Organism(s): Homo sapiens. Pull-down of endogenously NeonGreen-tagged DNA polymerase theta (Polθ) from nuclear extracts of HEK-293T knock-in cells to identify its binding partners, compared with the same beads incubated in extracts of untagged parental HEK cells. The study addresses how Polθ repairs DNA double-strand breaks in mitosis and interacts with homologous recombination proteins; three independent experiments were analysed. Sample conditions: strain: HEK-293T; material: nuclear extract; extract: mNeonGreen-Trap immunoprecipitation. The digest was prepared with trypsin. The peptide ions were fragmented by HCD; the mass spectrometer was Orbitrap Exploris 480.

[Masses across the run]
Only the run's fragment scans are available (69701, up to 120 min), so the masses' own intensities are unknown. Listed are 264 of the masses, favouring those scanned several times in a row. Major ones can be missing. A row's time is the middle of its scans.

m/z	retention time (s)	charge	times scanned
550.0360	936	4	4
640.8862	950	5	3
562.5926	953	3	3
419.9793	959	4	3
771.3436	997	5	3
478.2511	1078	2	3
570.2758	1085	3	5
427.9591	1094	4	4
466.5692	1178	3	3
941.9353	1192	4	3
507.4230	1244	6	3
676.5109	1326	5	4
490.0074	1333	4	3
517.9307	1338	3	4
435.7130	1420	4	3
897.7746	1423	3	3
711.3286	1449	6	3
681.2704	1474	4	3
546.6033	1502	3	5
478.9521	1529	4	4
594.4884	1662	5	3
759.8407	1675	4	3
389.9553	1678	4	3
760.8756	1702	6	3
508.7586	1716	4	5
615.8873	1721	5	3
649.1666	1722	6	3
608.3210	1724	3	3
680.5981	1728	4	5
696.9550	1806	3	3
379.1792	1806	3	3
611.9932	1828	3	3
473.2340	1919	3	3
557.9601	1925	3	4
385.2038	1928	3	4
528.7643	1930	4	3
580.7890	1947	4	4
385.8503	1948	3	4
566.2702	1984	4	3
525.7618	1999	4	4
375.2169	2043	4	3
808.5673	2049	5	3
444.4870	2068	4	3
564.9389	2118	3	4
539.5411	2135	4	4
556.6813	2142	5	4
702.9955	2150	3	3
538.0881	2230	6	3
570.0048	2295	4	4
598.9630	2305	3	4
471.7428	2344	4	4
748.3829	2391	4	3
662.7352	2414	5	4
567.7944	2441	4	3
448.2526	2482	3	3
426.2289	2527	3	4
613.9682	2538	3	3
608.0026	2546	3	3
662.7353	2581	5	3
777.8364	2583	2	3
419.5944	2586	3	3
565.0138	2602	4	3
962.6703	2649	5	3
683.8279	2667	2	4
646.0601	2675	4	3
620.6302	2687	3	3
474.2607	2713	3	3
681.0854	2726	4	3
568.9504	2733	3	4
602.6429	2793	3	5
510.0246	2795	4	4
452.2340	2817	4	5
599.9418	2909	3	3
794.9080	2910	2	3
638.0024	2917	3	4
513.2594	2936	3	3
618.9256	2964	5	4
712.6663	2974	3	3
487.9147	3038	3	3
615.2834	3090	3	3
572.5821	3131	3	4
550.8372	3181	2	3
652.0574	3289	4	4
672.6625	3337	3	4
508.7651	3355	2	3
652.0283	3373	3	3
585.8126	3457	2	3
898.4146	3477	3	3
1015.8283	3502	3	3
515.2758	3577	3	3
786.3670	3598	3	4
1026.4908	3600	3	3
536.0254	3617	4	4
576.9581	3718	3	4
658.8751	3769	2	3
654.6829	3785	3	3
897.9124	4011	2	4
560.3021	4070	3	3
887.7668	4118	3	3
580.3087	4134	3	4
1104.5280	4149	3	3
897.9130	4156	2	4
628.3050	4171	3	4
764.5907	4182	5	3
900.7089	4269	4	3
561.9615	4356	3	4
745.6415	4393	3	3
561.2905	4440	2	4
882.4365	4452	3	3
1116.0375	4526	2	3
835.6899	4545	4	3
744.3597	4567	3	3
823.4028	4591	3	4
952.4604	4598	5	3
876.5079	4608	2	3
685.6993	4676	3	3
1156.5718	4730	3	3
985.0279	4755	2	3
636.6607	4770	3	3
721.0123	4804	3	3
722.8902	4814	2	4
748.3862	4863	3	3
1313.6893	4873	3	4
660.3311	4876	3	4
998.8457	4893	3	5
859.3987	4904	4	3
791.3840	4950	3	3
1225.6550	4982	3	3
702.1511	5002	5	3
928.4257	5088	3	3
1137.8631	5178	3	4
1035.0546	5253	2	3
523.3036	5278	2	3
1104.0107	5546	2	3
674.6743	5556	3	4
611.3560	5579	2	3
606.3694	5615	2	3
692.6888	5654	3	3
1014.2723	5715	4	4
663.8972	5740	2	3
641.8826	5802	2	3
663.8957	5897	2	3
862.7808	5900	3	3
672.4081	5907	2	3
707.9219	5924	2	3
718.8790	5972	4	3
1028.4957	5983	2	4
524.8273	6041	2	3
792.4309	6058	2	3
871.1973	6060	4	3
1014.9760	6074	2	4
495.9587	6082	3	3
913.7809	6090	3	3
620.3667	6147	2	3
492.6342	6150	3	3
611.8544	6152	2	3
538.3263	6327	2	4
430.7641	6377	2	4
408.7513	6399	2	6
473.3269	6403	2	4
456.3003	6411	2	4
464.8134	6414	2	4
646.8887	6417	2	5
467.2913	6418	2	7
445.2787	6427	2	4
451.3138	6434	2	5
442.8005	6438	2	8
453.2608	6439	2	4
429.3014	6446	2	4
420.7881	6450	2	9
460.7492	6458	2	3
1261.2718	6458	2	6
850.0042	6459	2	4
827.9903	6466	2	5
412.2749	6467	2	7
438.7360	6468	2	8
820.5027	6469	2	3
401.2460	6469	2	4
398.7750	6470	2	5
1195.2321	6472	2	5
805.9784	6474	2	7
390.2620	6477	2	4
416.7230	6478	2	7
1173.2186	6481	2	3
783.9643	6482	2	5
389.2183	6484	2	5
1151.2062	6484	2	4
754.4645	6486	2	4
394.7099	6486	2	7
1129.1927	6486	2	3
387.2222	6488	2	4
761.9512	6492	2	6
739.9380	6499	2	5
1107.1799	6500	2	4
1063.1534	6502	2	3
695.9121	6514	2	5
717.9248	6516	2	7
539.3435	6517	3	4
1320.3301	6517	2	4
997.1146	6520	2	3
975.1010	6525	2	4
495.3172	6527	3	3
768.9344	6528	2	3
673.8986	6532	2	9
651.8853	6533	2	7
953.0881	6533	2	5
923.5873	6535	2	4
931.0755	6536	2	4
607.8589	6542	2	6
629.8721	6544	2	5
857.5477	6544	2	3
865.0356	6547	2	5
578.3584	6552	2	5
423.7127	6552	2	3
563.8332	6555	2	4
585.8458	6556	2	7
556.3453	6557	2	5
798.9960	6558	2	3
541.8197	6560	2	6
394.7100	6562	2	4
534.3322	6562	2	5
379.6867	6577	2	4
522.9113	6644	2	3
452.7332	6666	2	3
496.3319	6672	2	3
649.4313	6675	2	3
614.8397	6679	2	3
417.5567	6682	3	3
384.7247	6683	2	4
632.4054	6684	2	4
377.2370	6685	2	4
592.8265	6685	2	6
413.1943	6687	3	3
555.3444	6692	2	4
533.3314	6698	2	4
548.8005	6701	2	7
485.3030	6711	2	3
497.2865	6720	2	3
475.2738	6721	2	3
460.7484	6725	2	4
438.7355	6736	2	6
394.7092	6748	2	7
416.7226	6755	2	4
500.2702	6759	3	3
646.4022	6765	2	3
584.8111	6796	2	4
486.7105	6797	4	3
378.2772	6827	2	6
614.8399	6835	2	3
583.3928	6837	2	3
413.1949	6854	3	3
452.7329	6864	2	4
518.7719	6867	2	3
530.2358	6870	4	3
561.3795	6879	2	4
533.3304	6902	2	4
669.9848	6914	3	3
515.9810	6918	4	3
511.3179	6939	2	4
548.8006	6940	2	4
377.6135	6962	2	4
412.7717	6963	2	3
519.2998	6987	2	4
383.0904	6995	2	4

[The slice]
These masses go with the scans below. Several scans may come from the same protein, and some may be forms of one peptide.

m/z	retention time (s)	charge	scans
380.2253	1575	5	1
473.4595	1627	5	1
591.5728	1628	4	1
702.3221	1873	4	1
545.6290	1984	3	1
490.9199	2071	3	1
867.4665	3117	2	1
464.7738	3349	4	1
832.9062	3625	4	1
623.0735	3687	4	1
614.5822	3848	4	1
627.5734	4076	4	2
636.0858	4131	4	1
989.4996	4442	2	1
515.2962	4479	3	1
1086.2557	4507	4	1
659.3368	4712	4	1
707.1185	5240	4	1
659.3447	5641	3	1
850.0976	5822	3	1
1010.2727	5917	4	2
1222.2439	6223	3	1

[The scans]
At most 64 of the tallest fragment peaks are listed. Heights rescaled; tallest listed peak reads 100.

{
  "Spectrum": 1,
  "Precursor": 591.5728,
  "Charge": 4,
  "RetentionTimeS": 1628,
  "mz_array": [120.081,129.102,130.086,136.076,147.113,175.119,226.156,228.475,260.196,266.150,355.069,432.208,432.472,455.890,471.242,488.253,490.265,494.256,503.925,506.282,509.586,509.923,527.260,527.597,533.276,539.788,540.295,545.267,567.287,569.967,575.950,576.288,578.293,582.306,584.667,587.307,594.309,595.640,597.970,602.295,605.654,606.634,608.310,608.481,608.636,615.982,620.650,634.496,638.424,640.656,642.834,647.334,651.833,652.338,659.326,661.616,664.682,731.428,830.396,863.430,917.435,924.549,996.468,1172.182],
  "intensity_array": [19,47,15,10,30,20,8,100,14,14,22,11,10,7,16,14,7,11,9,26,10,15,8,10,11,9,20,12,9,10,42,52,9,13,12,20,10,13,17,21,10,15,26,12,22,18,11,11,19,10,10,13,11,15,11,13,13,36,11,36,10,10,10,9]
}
Identified fragments:
129.102	y1-H2O
130.086	y1-NH3
147.113	y1
260.196	y2
266.150	PPA internal
509.586	b13(3+)
509.923	b13(3+)+i
533.276	b14(3+)
539.788	b9(2+)
575.950	b15(3+)
576.288	b15(3+)+i
587.307	precursor-NH3(4+)
608.310	b10(2+)
638.424	y6
640.656	b17(3+)
642.834	b11-H2O(2+)
651.833	b11(2+)
652.338	b11(2+)+i
863.430	b15(2+)
924.549	y9
First choice: RRPSVPQEQHSHSAQPPALLK, 0.99
Source protein: Zinc finger protein 213 (ZNF213, O14771)

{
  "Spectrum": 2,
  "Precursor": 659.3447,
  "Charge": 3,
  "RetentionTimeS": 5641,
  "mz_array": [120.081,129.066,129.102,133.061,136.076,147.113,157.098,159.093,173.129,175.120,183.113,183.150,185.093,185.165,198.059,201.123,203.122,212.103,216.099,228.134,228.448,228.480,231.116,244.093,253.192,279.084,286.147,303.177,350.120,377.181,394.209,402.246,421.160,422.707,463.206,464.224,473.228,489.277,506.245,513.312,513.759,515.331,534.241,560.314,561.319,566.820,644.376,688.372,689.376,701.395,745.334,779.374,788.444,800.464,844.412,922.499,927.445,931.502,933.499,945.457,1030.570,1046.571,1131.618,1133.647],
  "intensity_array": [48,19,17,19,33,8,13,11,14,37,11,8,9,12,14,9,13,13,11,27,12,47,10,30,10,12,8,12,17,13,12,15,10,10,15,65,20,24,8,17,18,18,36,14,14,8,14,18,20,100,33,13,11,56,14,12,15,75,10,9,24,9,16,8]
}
Identified fragments:
129.066	GA internal
129.102	VG-CO internal
157.098	VG internal
173.129	VT-CO internal
175.120	y1
183.113	VT-H2O internal
201.123	VT internal
203.122	VM-CO internal
212.103	PN internal
228.134	VGA internal
231.116	VM internal
279.084	b2
286.147	y3-NH3
303.177	y3
350.120	b3
402.246	y4
463.206	b4
506.245	a5
515.331	y5
534.241	b5
644.376	y6
701.395	y7
745.334	b7
800.464	y8
844.412	b8
922.499	y18(2+)
927.445	b9-H2O
931.502	y9
945.457	b9
1030.570	y10
1131.618	y11
First choice: MM[Oxidation]AIAPNVTVMVGELVGAR at M+1, 0.50; alternatively M[Oxidation]MAIAPNVTVMVGELVGAR at M+1, 0.45
Source protein: Nucleolar protein 58 (NOP58, Q9Y2X3)

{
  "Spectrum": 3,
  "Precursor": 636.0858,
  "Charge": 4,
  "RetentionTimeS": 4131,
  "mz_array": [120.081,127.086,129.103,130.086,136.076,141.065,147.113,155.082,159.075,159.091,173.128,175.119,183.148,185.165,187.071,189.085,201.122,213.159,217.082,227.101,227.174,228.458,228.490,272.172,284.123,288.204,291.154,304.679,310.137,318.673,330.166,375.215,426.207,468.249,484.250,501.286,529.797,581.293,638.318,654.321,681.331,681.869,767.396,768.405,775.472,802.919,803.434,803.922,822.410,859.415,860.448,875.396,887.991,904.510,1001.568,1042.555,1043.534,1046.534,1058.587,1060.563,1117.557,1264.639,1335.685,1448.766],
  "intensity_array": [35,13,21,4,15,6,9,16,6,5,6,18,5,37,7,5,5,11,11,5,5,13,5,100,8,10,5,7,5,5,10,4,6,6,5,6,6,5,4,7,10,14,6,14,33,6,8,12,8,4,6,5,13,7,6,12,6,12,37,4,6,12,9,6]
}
Identified fragments:
120.081	imm F
159.075	a2
175.119	y1
187.071	b2
272.172	y2
284.123	b3
291.154	y5(2+)
310.137	PPD internal
330.166	SEL internal
426.207	DPGR internal
468.249	b9(2+)
484.250	y4
581.293	y5
638.318	y6
768.405	y14(2+)
803.922	y15(2+)
822.410	b8
860.448	y16(2+)
1046.534	y10-H2O
First choice: ADPGRDPLLAFAPRPSELGPPDPR, 0.90
Source protein: Leucine zipper putative tumor suppressor 3 (LZTS3, O60299)
Probable second peptide in the scan: VIGPEPTGFLLK/2 at m/z 635.87, with y1 147.113, b2 213.159, y7 775.472, y8 904.510, y9 1001.568, y10 1058.587

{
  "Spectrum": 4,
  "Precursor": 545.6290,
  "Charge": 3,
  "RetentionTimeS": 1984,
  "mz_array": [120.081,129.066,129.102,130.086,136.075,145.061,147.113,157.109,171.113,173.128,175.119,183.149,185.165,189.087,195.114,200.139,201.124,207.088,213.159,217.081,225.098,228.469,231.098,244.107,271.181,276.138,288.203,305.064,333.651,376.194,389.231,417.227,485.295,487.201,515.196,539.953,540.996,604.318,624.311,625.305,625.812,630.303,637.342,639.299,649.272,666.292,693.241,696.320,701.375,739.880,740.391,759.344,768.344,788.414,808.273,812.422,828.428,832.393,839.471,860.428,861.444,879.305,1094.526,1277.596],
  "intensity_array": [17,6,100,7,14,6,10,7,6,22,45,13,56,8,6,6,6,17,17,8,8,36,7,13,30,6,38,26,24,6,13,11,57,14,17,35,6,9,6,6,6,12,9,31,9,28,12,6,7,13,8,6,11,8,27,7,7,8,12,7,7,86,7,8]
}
Identified fragments:
157.109	y1-H2O
175.119	y1
271.181	y4(2+)
276.138	b4(2+)
333.651	b5(2+)
485.295	y8(2+)
539.953	precursor-NH3(3+)
625.812	b10(2+)
649.272	b5-NH3
666.292	b5
839.471	y7-NH3
1094.526	b9
First choice: RQEHDISLDRIPR, 0.99
Source protein: Symplekin (SYMPK, Q92797)

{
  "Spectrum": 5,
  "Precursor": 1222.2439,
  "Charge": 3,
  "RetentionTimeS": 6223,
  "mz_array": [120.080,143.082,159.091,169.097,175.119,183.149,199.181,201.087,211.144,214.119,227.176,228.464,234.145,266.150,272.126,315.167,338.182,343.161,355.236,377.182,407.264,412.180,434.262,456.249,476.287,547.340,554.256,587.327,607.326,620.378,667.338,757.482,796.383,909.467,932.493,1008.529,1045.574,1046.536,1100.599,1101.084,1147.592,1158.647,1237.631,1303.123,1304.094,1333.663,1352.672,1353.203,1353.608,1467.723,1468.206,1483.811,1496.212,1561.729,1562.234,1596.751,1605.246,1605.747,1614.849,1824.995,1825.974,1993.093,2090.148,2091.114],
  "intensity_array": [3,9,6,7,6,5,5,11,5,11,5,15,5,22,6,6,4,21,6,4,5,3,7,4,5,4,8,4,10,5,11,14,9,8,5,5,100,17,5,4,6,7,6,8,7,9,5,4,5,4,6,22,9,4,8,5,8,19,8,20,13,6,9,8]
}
Identified fragments: nothing assigned
First choice: unassigned

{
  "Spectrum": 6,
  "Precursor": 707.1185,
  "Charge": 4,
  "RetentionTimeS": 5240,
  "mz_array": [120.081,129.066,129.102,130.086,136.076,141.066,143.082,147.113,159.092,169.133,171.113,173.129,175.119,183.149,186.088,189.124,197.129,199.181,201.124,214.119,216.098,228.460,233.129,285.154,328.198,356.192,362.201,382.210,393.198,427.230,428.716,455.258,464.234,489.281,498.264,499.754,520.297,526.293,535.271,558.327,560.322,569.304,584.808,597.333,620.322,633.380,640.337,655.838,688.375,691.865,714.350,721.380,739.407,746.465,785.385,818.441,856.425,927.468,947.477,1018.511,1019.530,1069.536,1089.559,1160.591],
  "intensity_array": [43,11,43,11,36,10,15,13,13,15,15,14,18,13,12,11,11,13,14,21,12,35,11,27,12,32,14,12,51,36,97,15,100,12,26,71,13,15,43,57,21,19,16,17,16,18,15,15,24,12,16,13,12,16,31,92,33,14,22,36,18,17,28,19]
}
Identified fragments:
129.066	b2
129.102	y1-H2O
130.086	y1-NH3
136.076	imm Y
143.082	AA internal
147.113	y1
169.133	PV-CO internal
171.113	AV internal
197.129	PV internal
201.124	y2-NH3
214.119	AAA internal
216.098	b3
285.154	AAAA internal
362.201	y4
393.198	b9(2+)
428.716	b10(2+)
464.234	b11(2+)
499.754	b12(2+)
535.271	b13(2+)
558.327	y6
584.808	b14(2+)
620.322	b15(2+)
655.838	b16(2+)
714.350	b8
721.380	y7
785.385	b9
818.441	y8
856.425	b10
927.468	b11
947.477	y9
1018.511	y10
1069.536	b13
1089.559	y11
1160.591	y12
First choice: AGSREAAAAAAAAVAAAAAAAAAAEPYPVSGAK, 0.99
Source protein: RNA demethylase ALKBH5 (ALKBH5, Q6P6C2)

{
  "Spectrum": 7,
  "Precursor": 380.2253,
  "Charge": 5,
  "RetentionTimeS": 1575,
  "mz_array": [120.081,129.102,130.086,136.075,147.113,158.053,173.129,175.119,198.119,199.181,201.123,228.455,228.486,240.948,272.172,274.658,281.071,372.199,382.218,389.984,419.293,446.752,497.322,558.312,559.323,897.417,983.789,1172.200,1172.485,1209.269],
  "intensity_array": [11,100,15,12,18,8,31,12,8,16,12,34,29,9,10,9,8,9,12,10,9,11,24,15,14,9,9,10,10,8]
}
Identified fragments: nothing assigned
First choice: unassigned

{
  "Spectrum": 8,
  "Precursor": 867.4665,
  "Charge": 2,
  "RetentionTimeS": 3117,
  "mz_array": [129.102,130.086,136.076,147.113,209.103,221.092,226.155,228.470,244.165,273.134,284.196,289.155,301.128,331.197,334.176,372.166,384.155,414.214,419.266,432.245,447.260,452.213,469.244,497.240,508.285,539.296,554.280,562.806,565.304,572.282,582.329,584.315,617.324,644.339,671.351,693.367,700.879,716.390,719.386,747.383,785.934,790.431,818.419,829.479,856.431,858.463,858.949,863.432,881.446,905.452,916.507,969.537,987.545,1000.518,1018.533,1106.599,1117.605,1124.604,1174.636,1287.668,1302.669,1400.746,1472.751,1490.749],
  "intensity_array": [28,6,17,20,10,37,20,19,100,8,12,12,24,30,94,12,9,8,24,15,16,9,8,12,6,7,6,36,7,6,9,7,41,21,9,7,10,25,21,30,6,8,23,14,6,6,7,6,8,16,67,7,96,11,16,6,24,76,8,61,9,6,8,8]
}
Identified fragments:
129.102	y1-H2O
130.086	y1-NH3
136.076	imm Y
147.113	y1
209.103	HA internal
221.092	b2
226.155	y2-H2O
244.165	y2
273.134	YH-CO internal
284.196	GLI internal
301.128	YH internal
331.197	y3
334.176	b3
372.166	YHA internal
414.214	IYH internal
419.266	a4
432.245	y4
447.260	b4
562.806	y11(2+)
617.324	y6
644.339	y12(2+)
693.367	b13-H2O(2+)
700.879	y13(2+)
716.390	y7
719.386	a6
747.383	b6
785.934	y15(2+)
818.419	b7
829.479	y8
858.463	precursor-H2O(2+)
858.949	precursor-NH3(2+)
905.452	b8
916.507	y9
969.537	y10-H2O
987.545	y10
1000.518	b9-H2O
1018.533	b9
1106.599	y11-H2O
1117.605	b10
1124.604	y11
1174.636	b11
1287.668	y12
1400.746	y13
1472.751	b14-H2O
1490.749	b14
First choice: YGLIYHASLVGQTSPK, 0.99
Source protein: Nucleolar protein 58 (NOP58, Q9Y2X3)

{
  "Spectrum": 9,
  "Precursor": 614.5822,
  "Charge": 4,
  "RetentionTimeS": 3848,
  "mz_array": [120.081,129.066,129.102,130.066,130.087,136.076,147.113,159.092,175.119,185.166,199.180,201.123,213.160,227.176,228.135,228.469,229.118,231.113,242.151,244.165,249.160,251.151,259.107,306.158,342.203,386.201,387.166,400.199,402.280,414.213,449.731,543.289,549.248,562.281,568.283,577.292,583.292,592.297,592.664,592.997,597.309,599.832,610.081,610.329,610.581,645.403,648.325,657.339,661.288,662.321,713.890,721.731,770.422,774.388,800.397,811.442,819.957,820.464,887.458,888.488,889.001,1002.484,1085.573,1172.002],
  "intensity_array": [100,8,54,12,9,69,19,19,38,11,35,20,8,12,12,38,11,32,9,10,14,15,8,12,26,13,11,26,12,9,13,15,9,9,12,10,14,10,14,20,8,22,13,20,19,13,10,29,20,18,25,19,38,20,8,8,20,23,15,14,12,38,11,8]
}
Identified fragments:
120.081	imm F
136.076	imm Y
175.119	y1
185.166	VL-CO internal
199.180	LL-CO internal
201.123	LS internal
213.160	VL internal
227.176	LL internal
229.118	LD internal
251.151	LH internal
259.107	b2-NH3
342.203	LLD internal
387.166	b3-NH3
400.199	b6-H2O(2+)
402.280	y3
414.213	YLH internal
449.731	b7-H2O(2+)
543.289	y9(2+)
549.248	b4-H2O
592.664	y15(3+)
592.997	y15(3+)+i
599.832	y10(2+)
610.081	precursor-H2O(4+)
610.329	precursor-NH3(4+)
610.581	precursor-NH3(4+)+i
645.403	y5
657.339	y11(2+)
662.321	b5-H2O
713.890	y12(2+)
770.422	y13(2+)
811.442	y14-NH3(2+)
819.957	y14(2+)
820.464	y14(2+)+i
888.488	y15(2+)
1085.573	y9
First choice: QFQYLHVLLDLSSHEKDKVR, 0.99
Source protein: Symplekin (SYMPK, Q92797)

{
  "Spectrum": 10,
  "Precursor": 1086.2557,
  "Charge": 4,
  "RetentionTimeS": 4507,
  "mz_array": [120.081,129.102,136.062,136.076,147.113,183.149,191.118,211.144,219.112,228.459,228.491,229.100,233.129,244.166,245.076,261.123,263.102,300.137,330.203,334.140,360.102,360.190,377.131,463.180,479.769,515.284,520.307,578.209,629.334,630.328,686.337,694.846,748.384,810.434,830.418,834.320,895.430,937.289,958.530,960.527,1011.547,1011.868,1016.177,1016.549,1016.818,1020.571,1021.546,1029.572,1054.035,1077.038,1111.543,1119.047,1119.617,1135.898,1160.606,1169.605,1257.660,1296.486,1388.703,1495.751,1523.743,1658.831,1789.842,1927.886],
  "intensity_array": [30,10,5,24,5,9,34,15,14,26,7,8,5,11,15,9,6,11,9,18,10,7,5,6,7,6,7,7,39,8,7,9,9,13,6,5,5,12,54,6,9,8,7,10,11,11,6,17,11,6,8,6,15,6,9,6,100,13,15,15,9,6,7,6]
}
Identified fragments:
120.081	imm F
129.102	y1-H2O
136.076	imm Y
147.113	y1
183.149	PL-CO internal
191.118	a2
211.144	PL internal
219.112	b2
229.100	PM internal
233.129	PY-CO internal
245.076	DE internal
261.123	PY internal
263.102	FD internal
300.137	PMA internal
334.140	b3
360.102	DED internal
360.190	PYV internal
377.131	SSSD internal
463.180	b4
479.769	y9(2+)
515.284	y10(2+)
520.307	y5
578.209	b5
629.334	y12(2+)
686.337	y13-NH3(2+)
694.846	y13(2+)
958.530	y9
1011.547	y10-H2O
1016.177	y29(3+)
1029.572	y10
1119.047	y21(2+)
1135.898	y32(3+)
1160.606	y11
1257.660	y12
1296.486	b11
1388.703	y13
1523.743	y29(2+)
1927.886	y18
First choice: AFDEDEDDPYVPMRPGVATPLVSSSDYMPMAPQNVSASKK, 0.90
Source protein: Insulin receptor substrate 4 (IRS4, O14654)

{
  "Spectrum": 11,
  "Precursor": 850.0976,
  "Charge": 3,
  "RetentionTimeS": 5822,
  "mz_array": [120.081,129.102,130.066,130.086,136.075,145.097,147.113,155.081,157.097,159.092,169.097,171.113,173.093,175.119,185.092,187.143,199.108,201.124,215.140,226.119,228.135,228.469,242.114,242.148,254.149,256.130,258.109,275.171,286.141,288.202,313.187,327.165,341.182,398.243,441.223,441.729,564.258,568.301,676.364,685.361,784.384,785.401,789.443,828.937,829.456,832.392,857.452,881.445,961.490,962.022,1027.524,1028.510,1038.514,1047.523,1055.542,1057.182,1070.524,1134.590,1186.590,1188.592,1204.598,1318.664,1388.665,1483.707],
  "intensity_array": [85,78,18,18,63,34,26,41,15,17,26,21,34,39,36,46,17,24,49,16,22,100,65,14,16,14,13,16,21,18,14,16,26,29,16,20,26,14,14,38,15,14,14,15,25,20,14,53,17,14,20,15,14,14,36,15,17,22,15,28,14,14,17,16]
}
Identified fragments:
129.102	y1-H2O
130.086	y1-NH3
145.097	a2
147.113	y1
155.081	b2-H2O
173.093	b2
242.114	b3-H2O
275.171	y2
676.364	y6
789.443	y7
1028.510	b19-H2O(2+)
1047.523	y9
1186.590	b11
1188.592	y21(2+)
1388.665	b13
First choice: TASDSNLDRLLSDLEELNSSIQK, 0.90
Source protein: Coiled-coil domain-containing protein 28A (CCDC28A, Q8IWP9)

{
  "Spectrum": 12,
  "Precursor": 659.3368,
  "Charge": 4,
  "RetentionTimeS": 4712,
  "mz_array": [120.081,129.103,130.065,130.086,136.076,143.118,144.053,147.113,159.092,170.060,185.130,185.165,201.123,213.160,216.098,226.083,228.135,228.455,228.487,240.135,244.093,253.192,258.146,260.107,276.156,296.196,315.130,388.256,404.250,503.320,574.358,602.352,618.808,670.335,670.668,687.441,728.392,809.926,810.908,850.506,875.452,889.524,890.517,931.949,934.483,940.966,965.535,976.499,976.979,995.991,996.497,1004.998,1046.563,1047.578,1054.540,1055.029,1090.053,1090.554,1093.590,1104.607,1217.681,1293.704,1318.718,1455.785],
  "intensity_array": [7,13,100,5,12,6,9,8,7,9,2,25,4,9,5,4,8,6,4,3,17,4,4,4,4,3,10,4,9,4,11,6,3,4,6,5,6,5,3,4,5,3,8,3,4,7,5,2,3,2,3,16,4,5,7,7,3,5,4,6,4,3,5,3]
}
Identified fragments:
129.103	y1-H2O
130.065	y2-NH3(2+)
130.086	y1-NH3
136.076	imm Y
147.113	y1
185.165	a2
213.160	b2
216.098	NE-CO internal
226.083	NE-H2O internal
228.135	LN internal
244.093	NE internal
258.146	y2-H2O
260.107	GAM internal
276.156	y2
315.130	NEA internal
670.335	y17(3+)
670.668	y17(3+)+i
728.392	y12(2+)
809.926	y13(2+)
875.452	y14(2+)
931.949	y15-H2O(2+)
940.966	y15(2+)
976.499	y16(2+)
995.991	y17-H2O(2+)
996.497	y17-NH3(2+)
1004.998	y17(2+)
1054.540	y18(2+)
1090.053	y19(2+)
1090.554	y19(2+)+i
1104.607	y9
1217.681	y10
1318.718	y11
1455.785	y12
First choice: VLNEAVGAMMYHTITLTREDLEK, 0.99
Source protein: C-terminal-binding protein 2 (CTBP2, P56545)

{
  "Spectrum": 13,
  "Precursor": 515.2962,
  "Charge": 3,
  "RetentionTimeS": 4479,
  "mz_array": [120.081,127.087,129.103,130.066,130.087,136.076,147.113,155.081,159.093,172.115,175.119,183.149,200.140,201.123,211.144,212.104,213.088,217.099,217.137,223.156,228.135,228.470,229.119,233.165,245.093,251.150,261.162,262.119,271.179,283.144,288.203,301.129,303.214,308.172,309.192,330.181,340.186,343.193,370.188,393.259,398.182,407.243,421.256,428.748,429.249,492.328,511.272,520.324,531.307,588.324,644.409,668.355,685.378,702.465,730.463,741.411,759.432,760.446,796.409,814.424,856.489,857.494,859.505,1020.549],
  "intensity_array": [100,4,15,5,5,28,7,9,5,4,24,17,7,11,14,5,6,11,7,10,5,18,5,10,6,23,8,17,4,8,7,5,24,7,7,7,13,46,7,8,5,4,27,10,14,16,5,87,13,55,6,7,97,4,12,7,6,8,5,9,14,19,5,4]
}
Identified fragments:
127.087	PG-CO internal
155.081	PG internal
159.093	imm W
175.119	y1
183.149	PL-CO internal
211.144	PL internal
212.104	PGG internal
223.156	a2
251.150	b2
271.179	y2-NH3
288.203	y2
301.129	GGW internal
308.172	b3
309.192	b6(2+)
340.186	PLE internal
343.193	y6(2+)
393.259	a4
398.182	PGGW internal
421.256	b4
492.328	a5
520.324	b5
531.307	y4
588.324	y5
668.355	y6-NH3
685.378	y6
702.465	a7
730.463	b7
796.409	y7-H2O
814.424	y7
859.505	b8
First choice: HLGLVPLEPGGWLR, 0.99
Source protein: Insulin receptor substrate 4 (IRS4, O14654)

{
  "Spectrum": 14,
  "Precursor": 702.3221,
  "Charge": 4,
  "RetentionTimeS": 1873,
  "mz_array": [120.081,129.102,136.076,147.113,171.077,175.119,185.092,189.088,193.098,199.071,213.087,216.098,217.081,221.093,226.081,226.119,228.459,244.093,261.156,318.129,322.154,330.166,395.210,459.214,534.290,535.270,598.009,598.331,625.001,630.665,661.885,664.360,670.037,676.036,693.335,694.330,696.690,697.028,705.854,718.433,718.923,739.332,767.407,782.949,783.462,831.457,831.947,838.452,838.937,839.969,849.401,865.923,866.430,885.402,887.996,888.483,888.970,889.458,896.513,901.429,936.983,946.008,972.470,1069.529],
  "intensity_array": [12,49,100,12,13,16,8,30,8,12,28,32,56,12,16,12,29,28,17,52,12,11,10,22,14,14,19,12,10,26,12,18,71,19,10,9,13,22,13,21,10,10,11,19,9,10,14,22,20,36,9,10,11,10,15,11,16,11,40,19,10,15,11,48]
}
Identified fragments:
120.081	imm F
129.102	y1-H2O
136.076	imm Y
147.113	y1
216.098	a2
226.081	b2-H2O
226.119	PAG internal
244.093	b2
261.156	y2
322.154	HPS internal
534.290	y5
535.270	y10(2+)
865.923	y17(2+)
866.430	y17(2+)+i
901.429	y8
972.470	y9
1069.529	y10
First choice: NEGSYGGHHHPSAPHATPAGFYSSVNK, 0.90
Source protein: Homeobox protein Hox-C11 (HOXC11, O43248)

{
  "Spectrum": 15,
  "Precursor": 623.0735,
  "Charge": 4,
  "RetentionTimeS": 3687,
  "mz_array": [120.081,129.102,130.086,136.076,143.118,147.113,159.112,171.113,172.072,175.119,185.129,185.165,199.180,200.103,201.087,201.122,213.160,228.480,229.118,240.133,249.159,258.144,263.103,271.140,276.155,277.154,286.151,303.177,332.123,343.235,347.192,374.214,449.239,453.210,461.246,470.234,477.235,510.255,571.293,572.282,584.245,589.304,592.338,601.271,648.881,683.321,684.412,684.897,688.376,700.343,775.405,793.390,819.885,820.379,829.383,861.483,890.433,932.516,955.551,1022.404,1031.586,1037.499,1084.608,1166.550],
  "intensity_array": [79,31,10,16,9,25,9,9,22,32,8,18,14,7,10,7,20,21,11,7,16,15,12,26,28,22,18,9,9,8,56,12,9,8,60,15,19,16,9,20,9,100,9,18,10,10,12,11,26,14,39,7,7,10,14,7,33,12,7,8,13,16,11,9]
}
Identified fragments:
129.102	y1-H2O
130.086	y1-NH3
147.113	y1
343.235	y3
592.338	y10(2+)
648.881	y11(2+)
684.412	y12(2+)
955.551	y8
1022.404	b10
1084.608	y9
First choice: EQHPGSGEEAVALVEDLQKQPVK at M+1, 0.90
Source protein: Zinc finger protein 213 (ZNF213, O14771)

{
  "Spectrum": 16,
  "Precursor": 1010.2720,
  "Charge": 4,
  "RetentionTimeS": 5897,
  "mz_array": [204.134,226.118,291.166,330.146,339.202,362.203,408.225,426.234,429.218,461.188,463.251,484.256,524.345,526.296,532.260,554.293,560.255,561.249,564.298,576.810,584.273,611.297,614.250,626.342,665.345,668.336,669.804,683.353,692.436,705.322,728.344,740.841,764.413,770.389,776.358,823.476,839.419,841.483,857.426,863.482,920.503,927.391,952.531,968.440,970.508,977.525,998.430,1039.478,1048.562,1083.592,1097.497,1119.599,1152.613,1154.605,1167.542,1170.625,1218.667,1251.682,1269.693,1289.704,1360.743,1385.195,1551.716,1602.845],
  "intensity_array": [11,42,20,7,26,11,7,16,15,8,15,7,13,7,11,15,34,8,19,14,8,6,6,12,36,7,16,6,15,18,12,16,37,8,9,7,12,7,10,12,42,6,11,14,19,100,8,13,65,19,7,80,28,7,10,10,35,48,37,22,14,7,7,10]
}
Identified fragments:
204.134	y2
291.166	y3
362.203	y4
728.344	b6
First choice: CPELREPLLAHVRSFTPHQQAHIPN[Deamidated]SIM[Oxidation]TILEASGK, 0.25; alternatively CPELREPLLAHVRSFTPHQQ[Deamidated]AHIPNSIM[Oxidation]TILEASGK, 0.05
Source protein: Symplekin (SYMPK, Q92797), if the peptide is right

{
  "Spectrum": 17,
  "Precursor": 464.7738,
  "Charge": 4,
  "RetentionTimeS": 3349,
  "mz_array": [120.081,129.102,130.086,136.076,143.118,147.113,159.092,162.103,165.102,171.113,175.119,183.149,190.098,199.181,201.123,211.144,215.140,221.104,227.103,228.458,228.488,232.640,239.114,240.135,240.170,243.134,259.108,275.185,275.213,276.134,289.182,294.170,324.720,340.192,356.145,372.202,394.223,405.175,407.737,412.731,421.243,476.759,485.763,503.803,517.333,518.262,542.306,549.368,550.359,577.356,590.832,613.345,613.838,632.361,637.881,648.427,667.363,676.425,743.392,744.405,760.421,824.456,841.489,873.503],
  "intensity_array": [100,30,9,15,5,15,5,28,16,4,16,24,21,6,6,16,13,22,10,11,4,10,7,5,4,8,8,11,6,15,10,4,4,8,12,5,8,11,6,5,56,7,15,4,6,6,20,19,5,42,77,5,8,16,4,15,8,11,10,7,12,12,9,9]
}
Identified fragments:
159.092	imm W
175.119	y1
232.640	b4(2+)
289.182	b5(2+)
294.170	b2
394.223	y10(3+)
412.731	y7-NH3(2+)
421.243	y7(2+)
476.759	y8-H2O(2+)
485.763	y8(2+)
542.306	y9(2+)
577.356	b5
590.832	y10(2+)
648.427	a6
667.363	PGGWLR internal
676.425	b6
824.456	y7-NH3
First choice: RHLGLVPLEPGGWLRR, 0.99
Source protein: Insulin receptor substrate 4 (IRS4, O14654)
Probable second peptide in the scan: FQELLQDLEKK/3 at m/z 464.26, with y1 147.113, b2 276.134, b3 405.175, y4 517.333, b4 518.262, y5 632.361, y6 760.421, y7 873.503

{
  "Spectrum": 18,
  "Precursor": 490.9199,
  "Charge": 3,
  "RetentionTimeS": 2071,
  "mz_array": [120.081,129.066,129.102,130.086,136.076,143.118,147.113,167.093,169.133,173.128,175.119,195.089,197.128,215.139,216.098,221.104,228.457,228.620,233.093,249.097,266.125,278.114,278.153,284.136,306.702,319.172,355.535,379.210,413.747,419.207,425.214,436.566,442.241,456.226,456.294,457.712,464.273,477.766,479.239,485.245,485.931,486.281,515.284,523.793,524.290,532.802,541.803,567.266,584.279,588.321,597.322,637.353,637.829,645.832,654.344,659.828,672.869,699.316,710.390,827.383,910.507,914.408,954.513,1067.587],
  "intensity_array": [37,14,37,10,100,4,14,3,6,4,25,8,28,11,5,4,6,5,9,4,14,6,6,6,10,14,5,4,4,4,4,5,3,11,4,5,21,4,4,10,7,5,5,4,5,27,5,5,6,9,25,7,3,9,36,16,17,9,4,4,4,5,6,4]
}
Identified fragments:
136.076	imm Y
175.119	y1
278.114	b2
306.702	y5(2+)
355.535	y9(3+)
413.747	y7(2+)
436.566	y11(3+)
442.241	VDRA internal
456.294	y4
464.273	y8(2+)
485.245	precursor-NH3(3+)
523.793	y9-H2O(2+)
524.290	y9-NH3(2+)
532.802	y9(2+)
588.321	y10-H2O(2+)
597.322	y10(2+)
645.832	y11-NH3(2+)
654.344	y11(2+)
710.390	y6-NH3
910.507	y8-NH3
First choice: YNEHTVDRAPLR, 0.99
Source protein: RNA demethylase ALKBH5 (ALKBH5, Q6P6C2)

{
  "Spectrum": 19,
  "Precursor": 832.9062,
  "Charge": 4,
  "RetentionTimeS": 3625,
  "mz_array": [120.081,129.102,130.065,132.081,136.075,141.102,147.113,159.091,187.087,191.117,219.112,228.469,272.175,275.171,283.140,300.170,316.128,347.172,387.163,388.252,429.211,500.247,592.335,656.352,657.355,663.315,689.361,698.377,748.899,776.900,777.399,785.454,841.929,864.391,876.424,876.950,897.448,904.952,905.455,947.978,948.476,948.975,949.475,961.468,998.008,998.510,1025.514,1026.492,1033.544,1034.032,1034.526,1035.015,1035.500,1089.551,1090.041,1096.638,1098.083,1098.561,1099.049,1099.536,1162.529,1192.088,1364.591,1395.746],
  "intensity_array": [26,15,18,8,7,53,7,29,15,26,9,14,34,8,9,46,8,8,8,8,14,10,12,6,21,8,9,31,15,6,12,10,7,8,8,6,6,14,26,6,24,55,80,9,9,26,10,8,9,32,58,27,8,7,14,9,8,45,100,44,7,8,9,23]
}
Identified fragments:
120.081	imm F
129.102	y1-H2O
136.075	imm Y
147.113	y1
159.091	imm W
191.117	a2
219.112	b2
283.140	PAN internal
347.172	b3
592.335	y12(2+)
657.355	y7
689.361	y14-H2O(2+)
698.377	y14(2+)
748.899	y15(2+)
785.454	y8
841.929	y16(2+)
1025.514	y20-H2O(2+)
1034.526	y20(2+)
1096.638	y11
1162.529	b10
1364.591	b12
1395.746	y14
First choice: AFQYVETHGEVCPANWTPDSPTIKPSPAASK, 0.90
Source protein: Thioredoxin-dependent peroxide reductase, mitochondrial (PRDX3, P30048)
Probable second peptide in the scan: LWEAVSGAQPVGREEVEHMIQK/3 at m/z 831.76, with y2 275.171, b2 300.170, y3 388.252, b3 429.211, b4 500.247, y5 656.352

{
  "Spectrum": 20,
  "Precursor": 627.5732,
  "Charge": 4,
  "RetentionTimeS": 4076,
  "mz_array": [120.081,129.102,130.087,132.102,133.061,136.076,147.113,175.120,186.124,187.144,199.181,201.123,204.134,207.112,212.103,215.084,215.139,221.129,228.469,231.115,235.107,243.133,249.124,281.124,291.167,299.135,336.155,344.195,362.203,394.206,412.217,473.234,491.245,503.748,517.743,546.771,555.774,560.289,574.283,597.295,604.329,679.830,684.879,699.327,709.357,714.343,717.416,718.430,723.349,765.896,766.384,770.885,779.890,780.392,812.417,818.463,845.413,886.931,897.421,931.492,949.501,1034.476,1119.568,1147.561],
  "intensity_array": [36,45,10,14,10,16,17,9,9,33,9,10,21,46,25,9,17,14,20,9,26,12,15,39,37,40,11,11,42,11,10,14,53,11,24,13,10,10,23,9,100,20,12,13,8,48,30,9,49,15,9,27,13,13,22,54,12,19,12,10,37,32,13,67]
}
Identified fragments:
120.081	imm F
129.102	y1-H2O
130.087	y1-NH3
147.113	y1
186.124	y2-H2O
187.144	TI-CO internal
201.123	SI internal
204.134	y2
207.112	a2
212.103	PN internal
215.139	TI internal
221.129	FT-CO internal
235.107	b2
243.133	LE internal
249.124	FT internal
281.124	PNS-H2O internal
291.167	y3
299.135	PNS internal
336.155	b3
344.195	y4-H2O
362.203	y4
412.217	IPNS internal
473.234	y5-H2O
491.245	y5
517.743	b9(2+)
574.283	b10(2+)
604.329	y6
679.830	b12(2+)
699.327	PHQQAH internal
714.343	b13-H2O(2+)
717.416	y7
723.349	b13(2+)
770.885	b14-H2O(2+)
779.890	b14(2+)
780.392	b14(2+)+i
818.463	y8
845.413	b15(2+)
886.931	b16-H2O(2+)
897.421	b8
931.492	y9-H2O
949.501	y9
1034.476	b9
1119.568	a10
1147.561	b10
First choice: SFTPHQQAHIPNSIMTILEASGK, 0.99
Source protein: Symplekin (SYMPK, Q92797)

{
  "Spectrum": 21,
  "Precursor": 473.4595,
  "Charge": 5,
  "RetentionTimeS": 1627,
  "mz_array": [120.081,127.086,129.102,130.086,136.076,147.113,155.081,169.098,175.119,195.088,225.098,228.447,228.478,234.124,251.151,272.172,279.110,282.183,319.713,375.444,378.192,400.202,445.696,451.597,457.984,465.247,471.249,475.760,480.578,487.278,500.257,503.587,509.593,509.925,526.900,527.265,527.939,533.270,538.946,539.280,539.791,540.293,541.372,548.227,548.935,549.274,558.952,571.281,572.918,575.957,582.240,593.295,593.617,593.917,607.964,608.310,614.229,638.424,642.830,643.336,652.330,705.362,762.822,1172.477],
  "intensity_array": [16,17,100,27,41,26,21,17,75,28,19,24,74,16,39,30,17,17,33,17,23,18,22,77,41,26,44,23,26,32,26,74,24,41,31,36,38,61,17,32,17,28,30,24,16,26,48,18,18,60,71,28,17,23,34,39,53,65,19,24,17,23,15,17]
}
The same neutral mass as scan 1, at another charge and at about the same time. Recurring here: that scan's b9(2+), b10(2+), b13(3+), b14(3+), b15(3+), y1 and y6.
Identified fragments:
129.102	y1-H2O
130.086	y1-NH3
147.113	y1
282.183	PAL internal
319.713	y6(2+)
475.760	b8(2+)
480.578	b12(3+)
509.593	b13(3+)
509.925	b13(3+)+i
533.270	b14(3+)
539.791	b9(2+)
541.372	y5
575.957	b15(3+)
608.310	b10(2+)
638.424	y6
642.830	b11-H2O(2+)
643.336	b11-NH3(2+)
First choice: RRPSVPQEQHSHSAQPPALLK, 0.90
Source protein: Zinc finger protein 213 (ZNF213, O14771)

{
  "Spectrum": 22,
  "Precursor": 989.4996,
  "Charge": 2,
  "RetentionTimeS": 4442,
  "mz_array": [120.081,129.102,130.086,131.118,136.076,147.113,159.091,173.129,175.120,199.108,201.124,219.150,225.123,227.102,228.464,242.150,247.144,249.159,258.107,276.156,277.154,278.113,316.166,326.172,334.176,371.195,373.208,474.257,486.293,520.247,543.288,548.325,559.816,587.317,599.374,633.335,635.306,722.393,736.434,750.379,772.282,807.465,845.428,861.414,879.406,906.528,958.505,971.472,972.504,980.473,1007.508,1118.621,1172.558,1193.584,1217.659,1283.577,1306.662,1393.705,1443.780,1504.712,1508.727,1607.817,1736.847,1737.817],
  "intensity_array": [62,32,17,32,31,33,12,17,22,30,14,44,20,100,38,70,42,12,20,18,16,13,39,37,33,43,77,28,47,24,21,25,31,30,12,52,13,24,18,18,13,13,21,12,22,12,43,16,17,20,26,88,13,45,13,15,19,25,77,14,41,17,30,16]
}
Identified fragments:
120.081	imm F
129.102	y1-H2O
130.086	y1-NH3
147.113	y1
159.091	imm W
225.123	b2-NH3
242.150	b2
276.156	y2
371.195	b3
373.208	y3
474.257	y4
750.379	y6
861.414	y7-H2O
879.406	y7
971.472	b8
980.473	precursor-H2O(2+)
1007.508	y8
1193.584	y9
1306.662	y10
1393.705	y11
1504.712	b12
1508.727	y12
1607.817	y13
1736.847	y14
First choice: LQEVDSLWKEFETPEK, 0.90
Source protein: Nucleolar protein 58 (NOP58, Q9Y2X3)
Probable second peptide in the scan: VFSISSQNQQESSVPEVPDVAHLPLEK/3 at m/z 988.84, with b2 247.144, b3 334.176, y4 486.293, y5 599.374, y6 736.434, y10 1118.621, y13 1443.780

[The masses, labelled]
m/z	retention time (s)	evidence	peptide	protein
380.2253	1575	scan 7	unlabelled	-
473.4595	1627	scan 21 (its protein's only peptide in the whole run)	RRPSVPQEQHSHSAQPPALLK	ZNF213 (rests on one peptide)
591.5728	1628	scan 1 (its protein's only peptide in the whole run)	RRPSVPQEQHSHSAQPPALLK	ZNF213 (rests on one peptide)
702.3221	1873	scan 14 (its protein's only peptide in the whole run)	NEGSYGGHHHPSAPHATPAGFYSSVNK	HOXC11 (rests on one peptide)
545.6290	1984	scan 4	RQEHDISLDRIPR	SYMPK
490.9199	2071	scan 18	YNEHTVDRAPLR	ALKBH5
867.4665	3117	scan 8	YGLIYHASLVGQTSPK	NOP58
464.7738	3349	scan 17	RHLGLVPLEPGGWLRR	IRS4
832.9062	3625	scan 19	AFQYVETHGEVCPANWTPDSPTIKPSPAASK	PRDX3
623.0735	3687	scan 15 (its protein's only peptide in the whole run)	EQHPGSGEEAVALVEDLQKQPVK at M+1	ZNF213 (rests on one peptide)
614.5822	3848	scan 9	QFQYLHVLLDLSSHEKDKVR	SYMPK
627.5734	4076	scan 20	SFTPHQQAHIPNSIMTILEASGK	SYMPK
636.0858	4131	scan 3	ADPGRDPLLAFAPRPSELGPPDPR	LZTS3
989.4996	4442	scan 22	LQEVDSLWKEFETPEK	NOP58
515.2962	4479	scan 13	HLGLVPLEPGGWLR	IRS4
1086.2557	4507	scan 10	AFDEDEDDPYVPMRPGVATPLVSSSDYMPMAPQNVSASKK	IRS4
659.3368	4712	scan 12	VLNEAVGAMMYHTITLTREDLEK	CTBP2
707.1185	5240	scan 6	AGSREAAAAAAAAVAAAAAAAAAAEPYPVSGAK	ALKBH5
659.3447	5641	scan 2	MM[Oxidation]AIAPNVTVMVGELVGAR at M+1 (site uncertain)	NOP58
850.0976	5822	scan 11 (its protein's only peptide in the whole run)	TASDSNLDRLLSDLEELNSSIQK	CCDC28A (rests on one peptide)
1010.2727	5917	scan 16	CPELREPLLAHVRSFTPHQQAHIPN[Deamidated]SIM[Oxidation]TILEASGK (only a guess)	SYMPK, if the peptide is right
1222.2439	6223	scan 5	unlabelled	-

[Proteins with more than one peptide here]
- Scans 1, 15 and 21: 2 peptides of Zinc finger protein 213 (ZNF213, O14771). These scans cover residues 107-129 and 162-182 of its 459 residues.
- Scans 2, 8 and 22: 3 peptides of Nucleolar protein 58 (NOP58, Q9Y2X3). These scans cover residues 22-37, 279-297 and 338-353 of its 529 residues.
- Scans 4, 9 and 20: 3 peptides of Symplekin (SYMPK, Q92797). These scans cover residues 206-218, 710-729 and 1081-1103 of its 1274 residues. Scan 16 may belong here too.
- Scans 6 and 18: 2 peptides of RNA demethylase ALKBH5 (ALKBH5, Q6P6C2). These scans cover residues 25-57 and 119-130 of its 394 residues.
- Scans 10, 13 and 17: 3 peptides of Insulin receptor substrate 4 (IRS4, O14654). These scans cover residues 359-374 and 691-730 of its 1257 residues.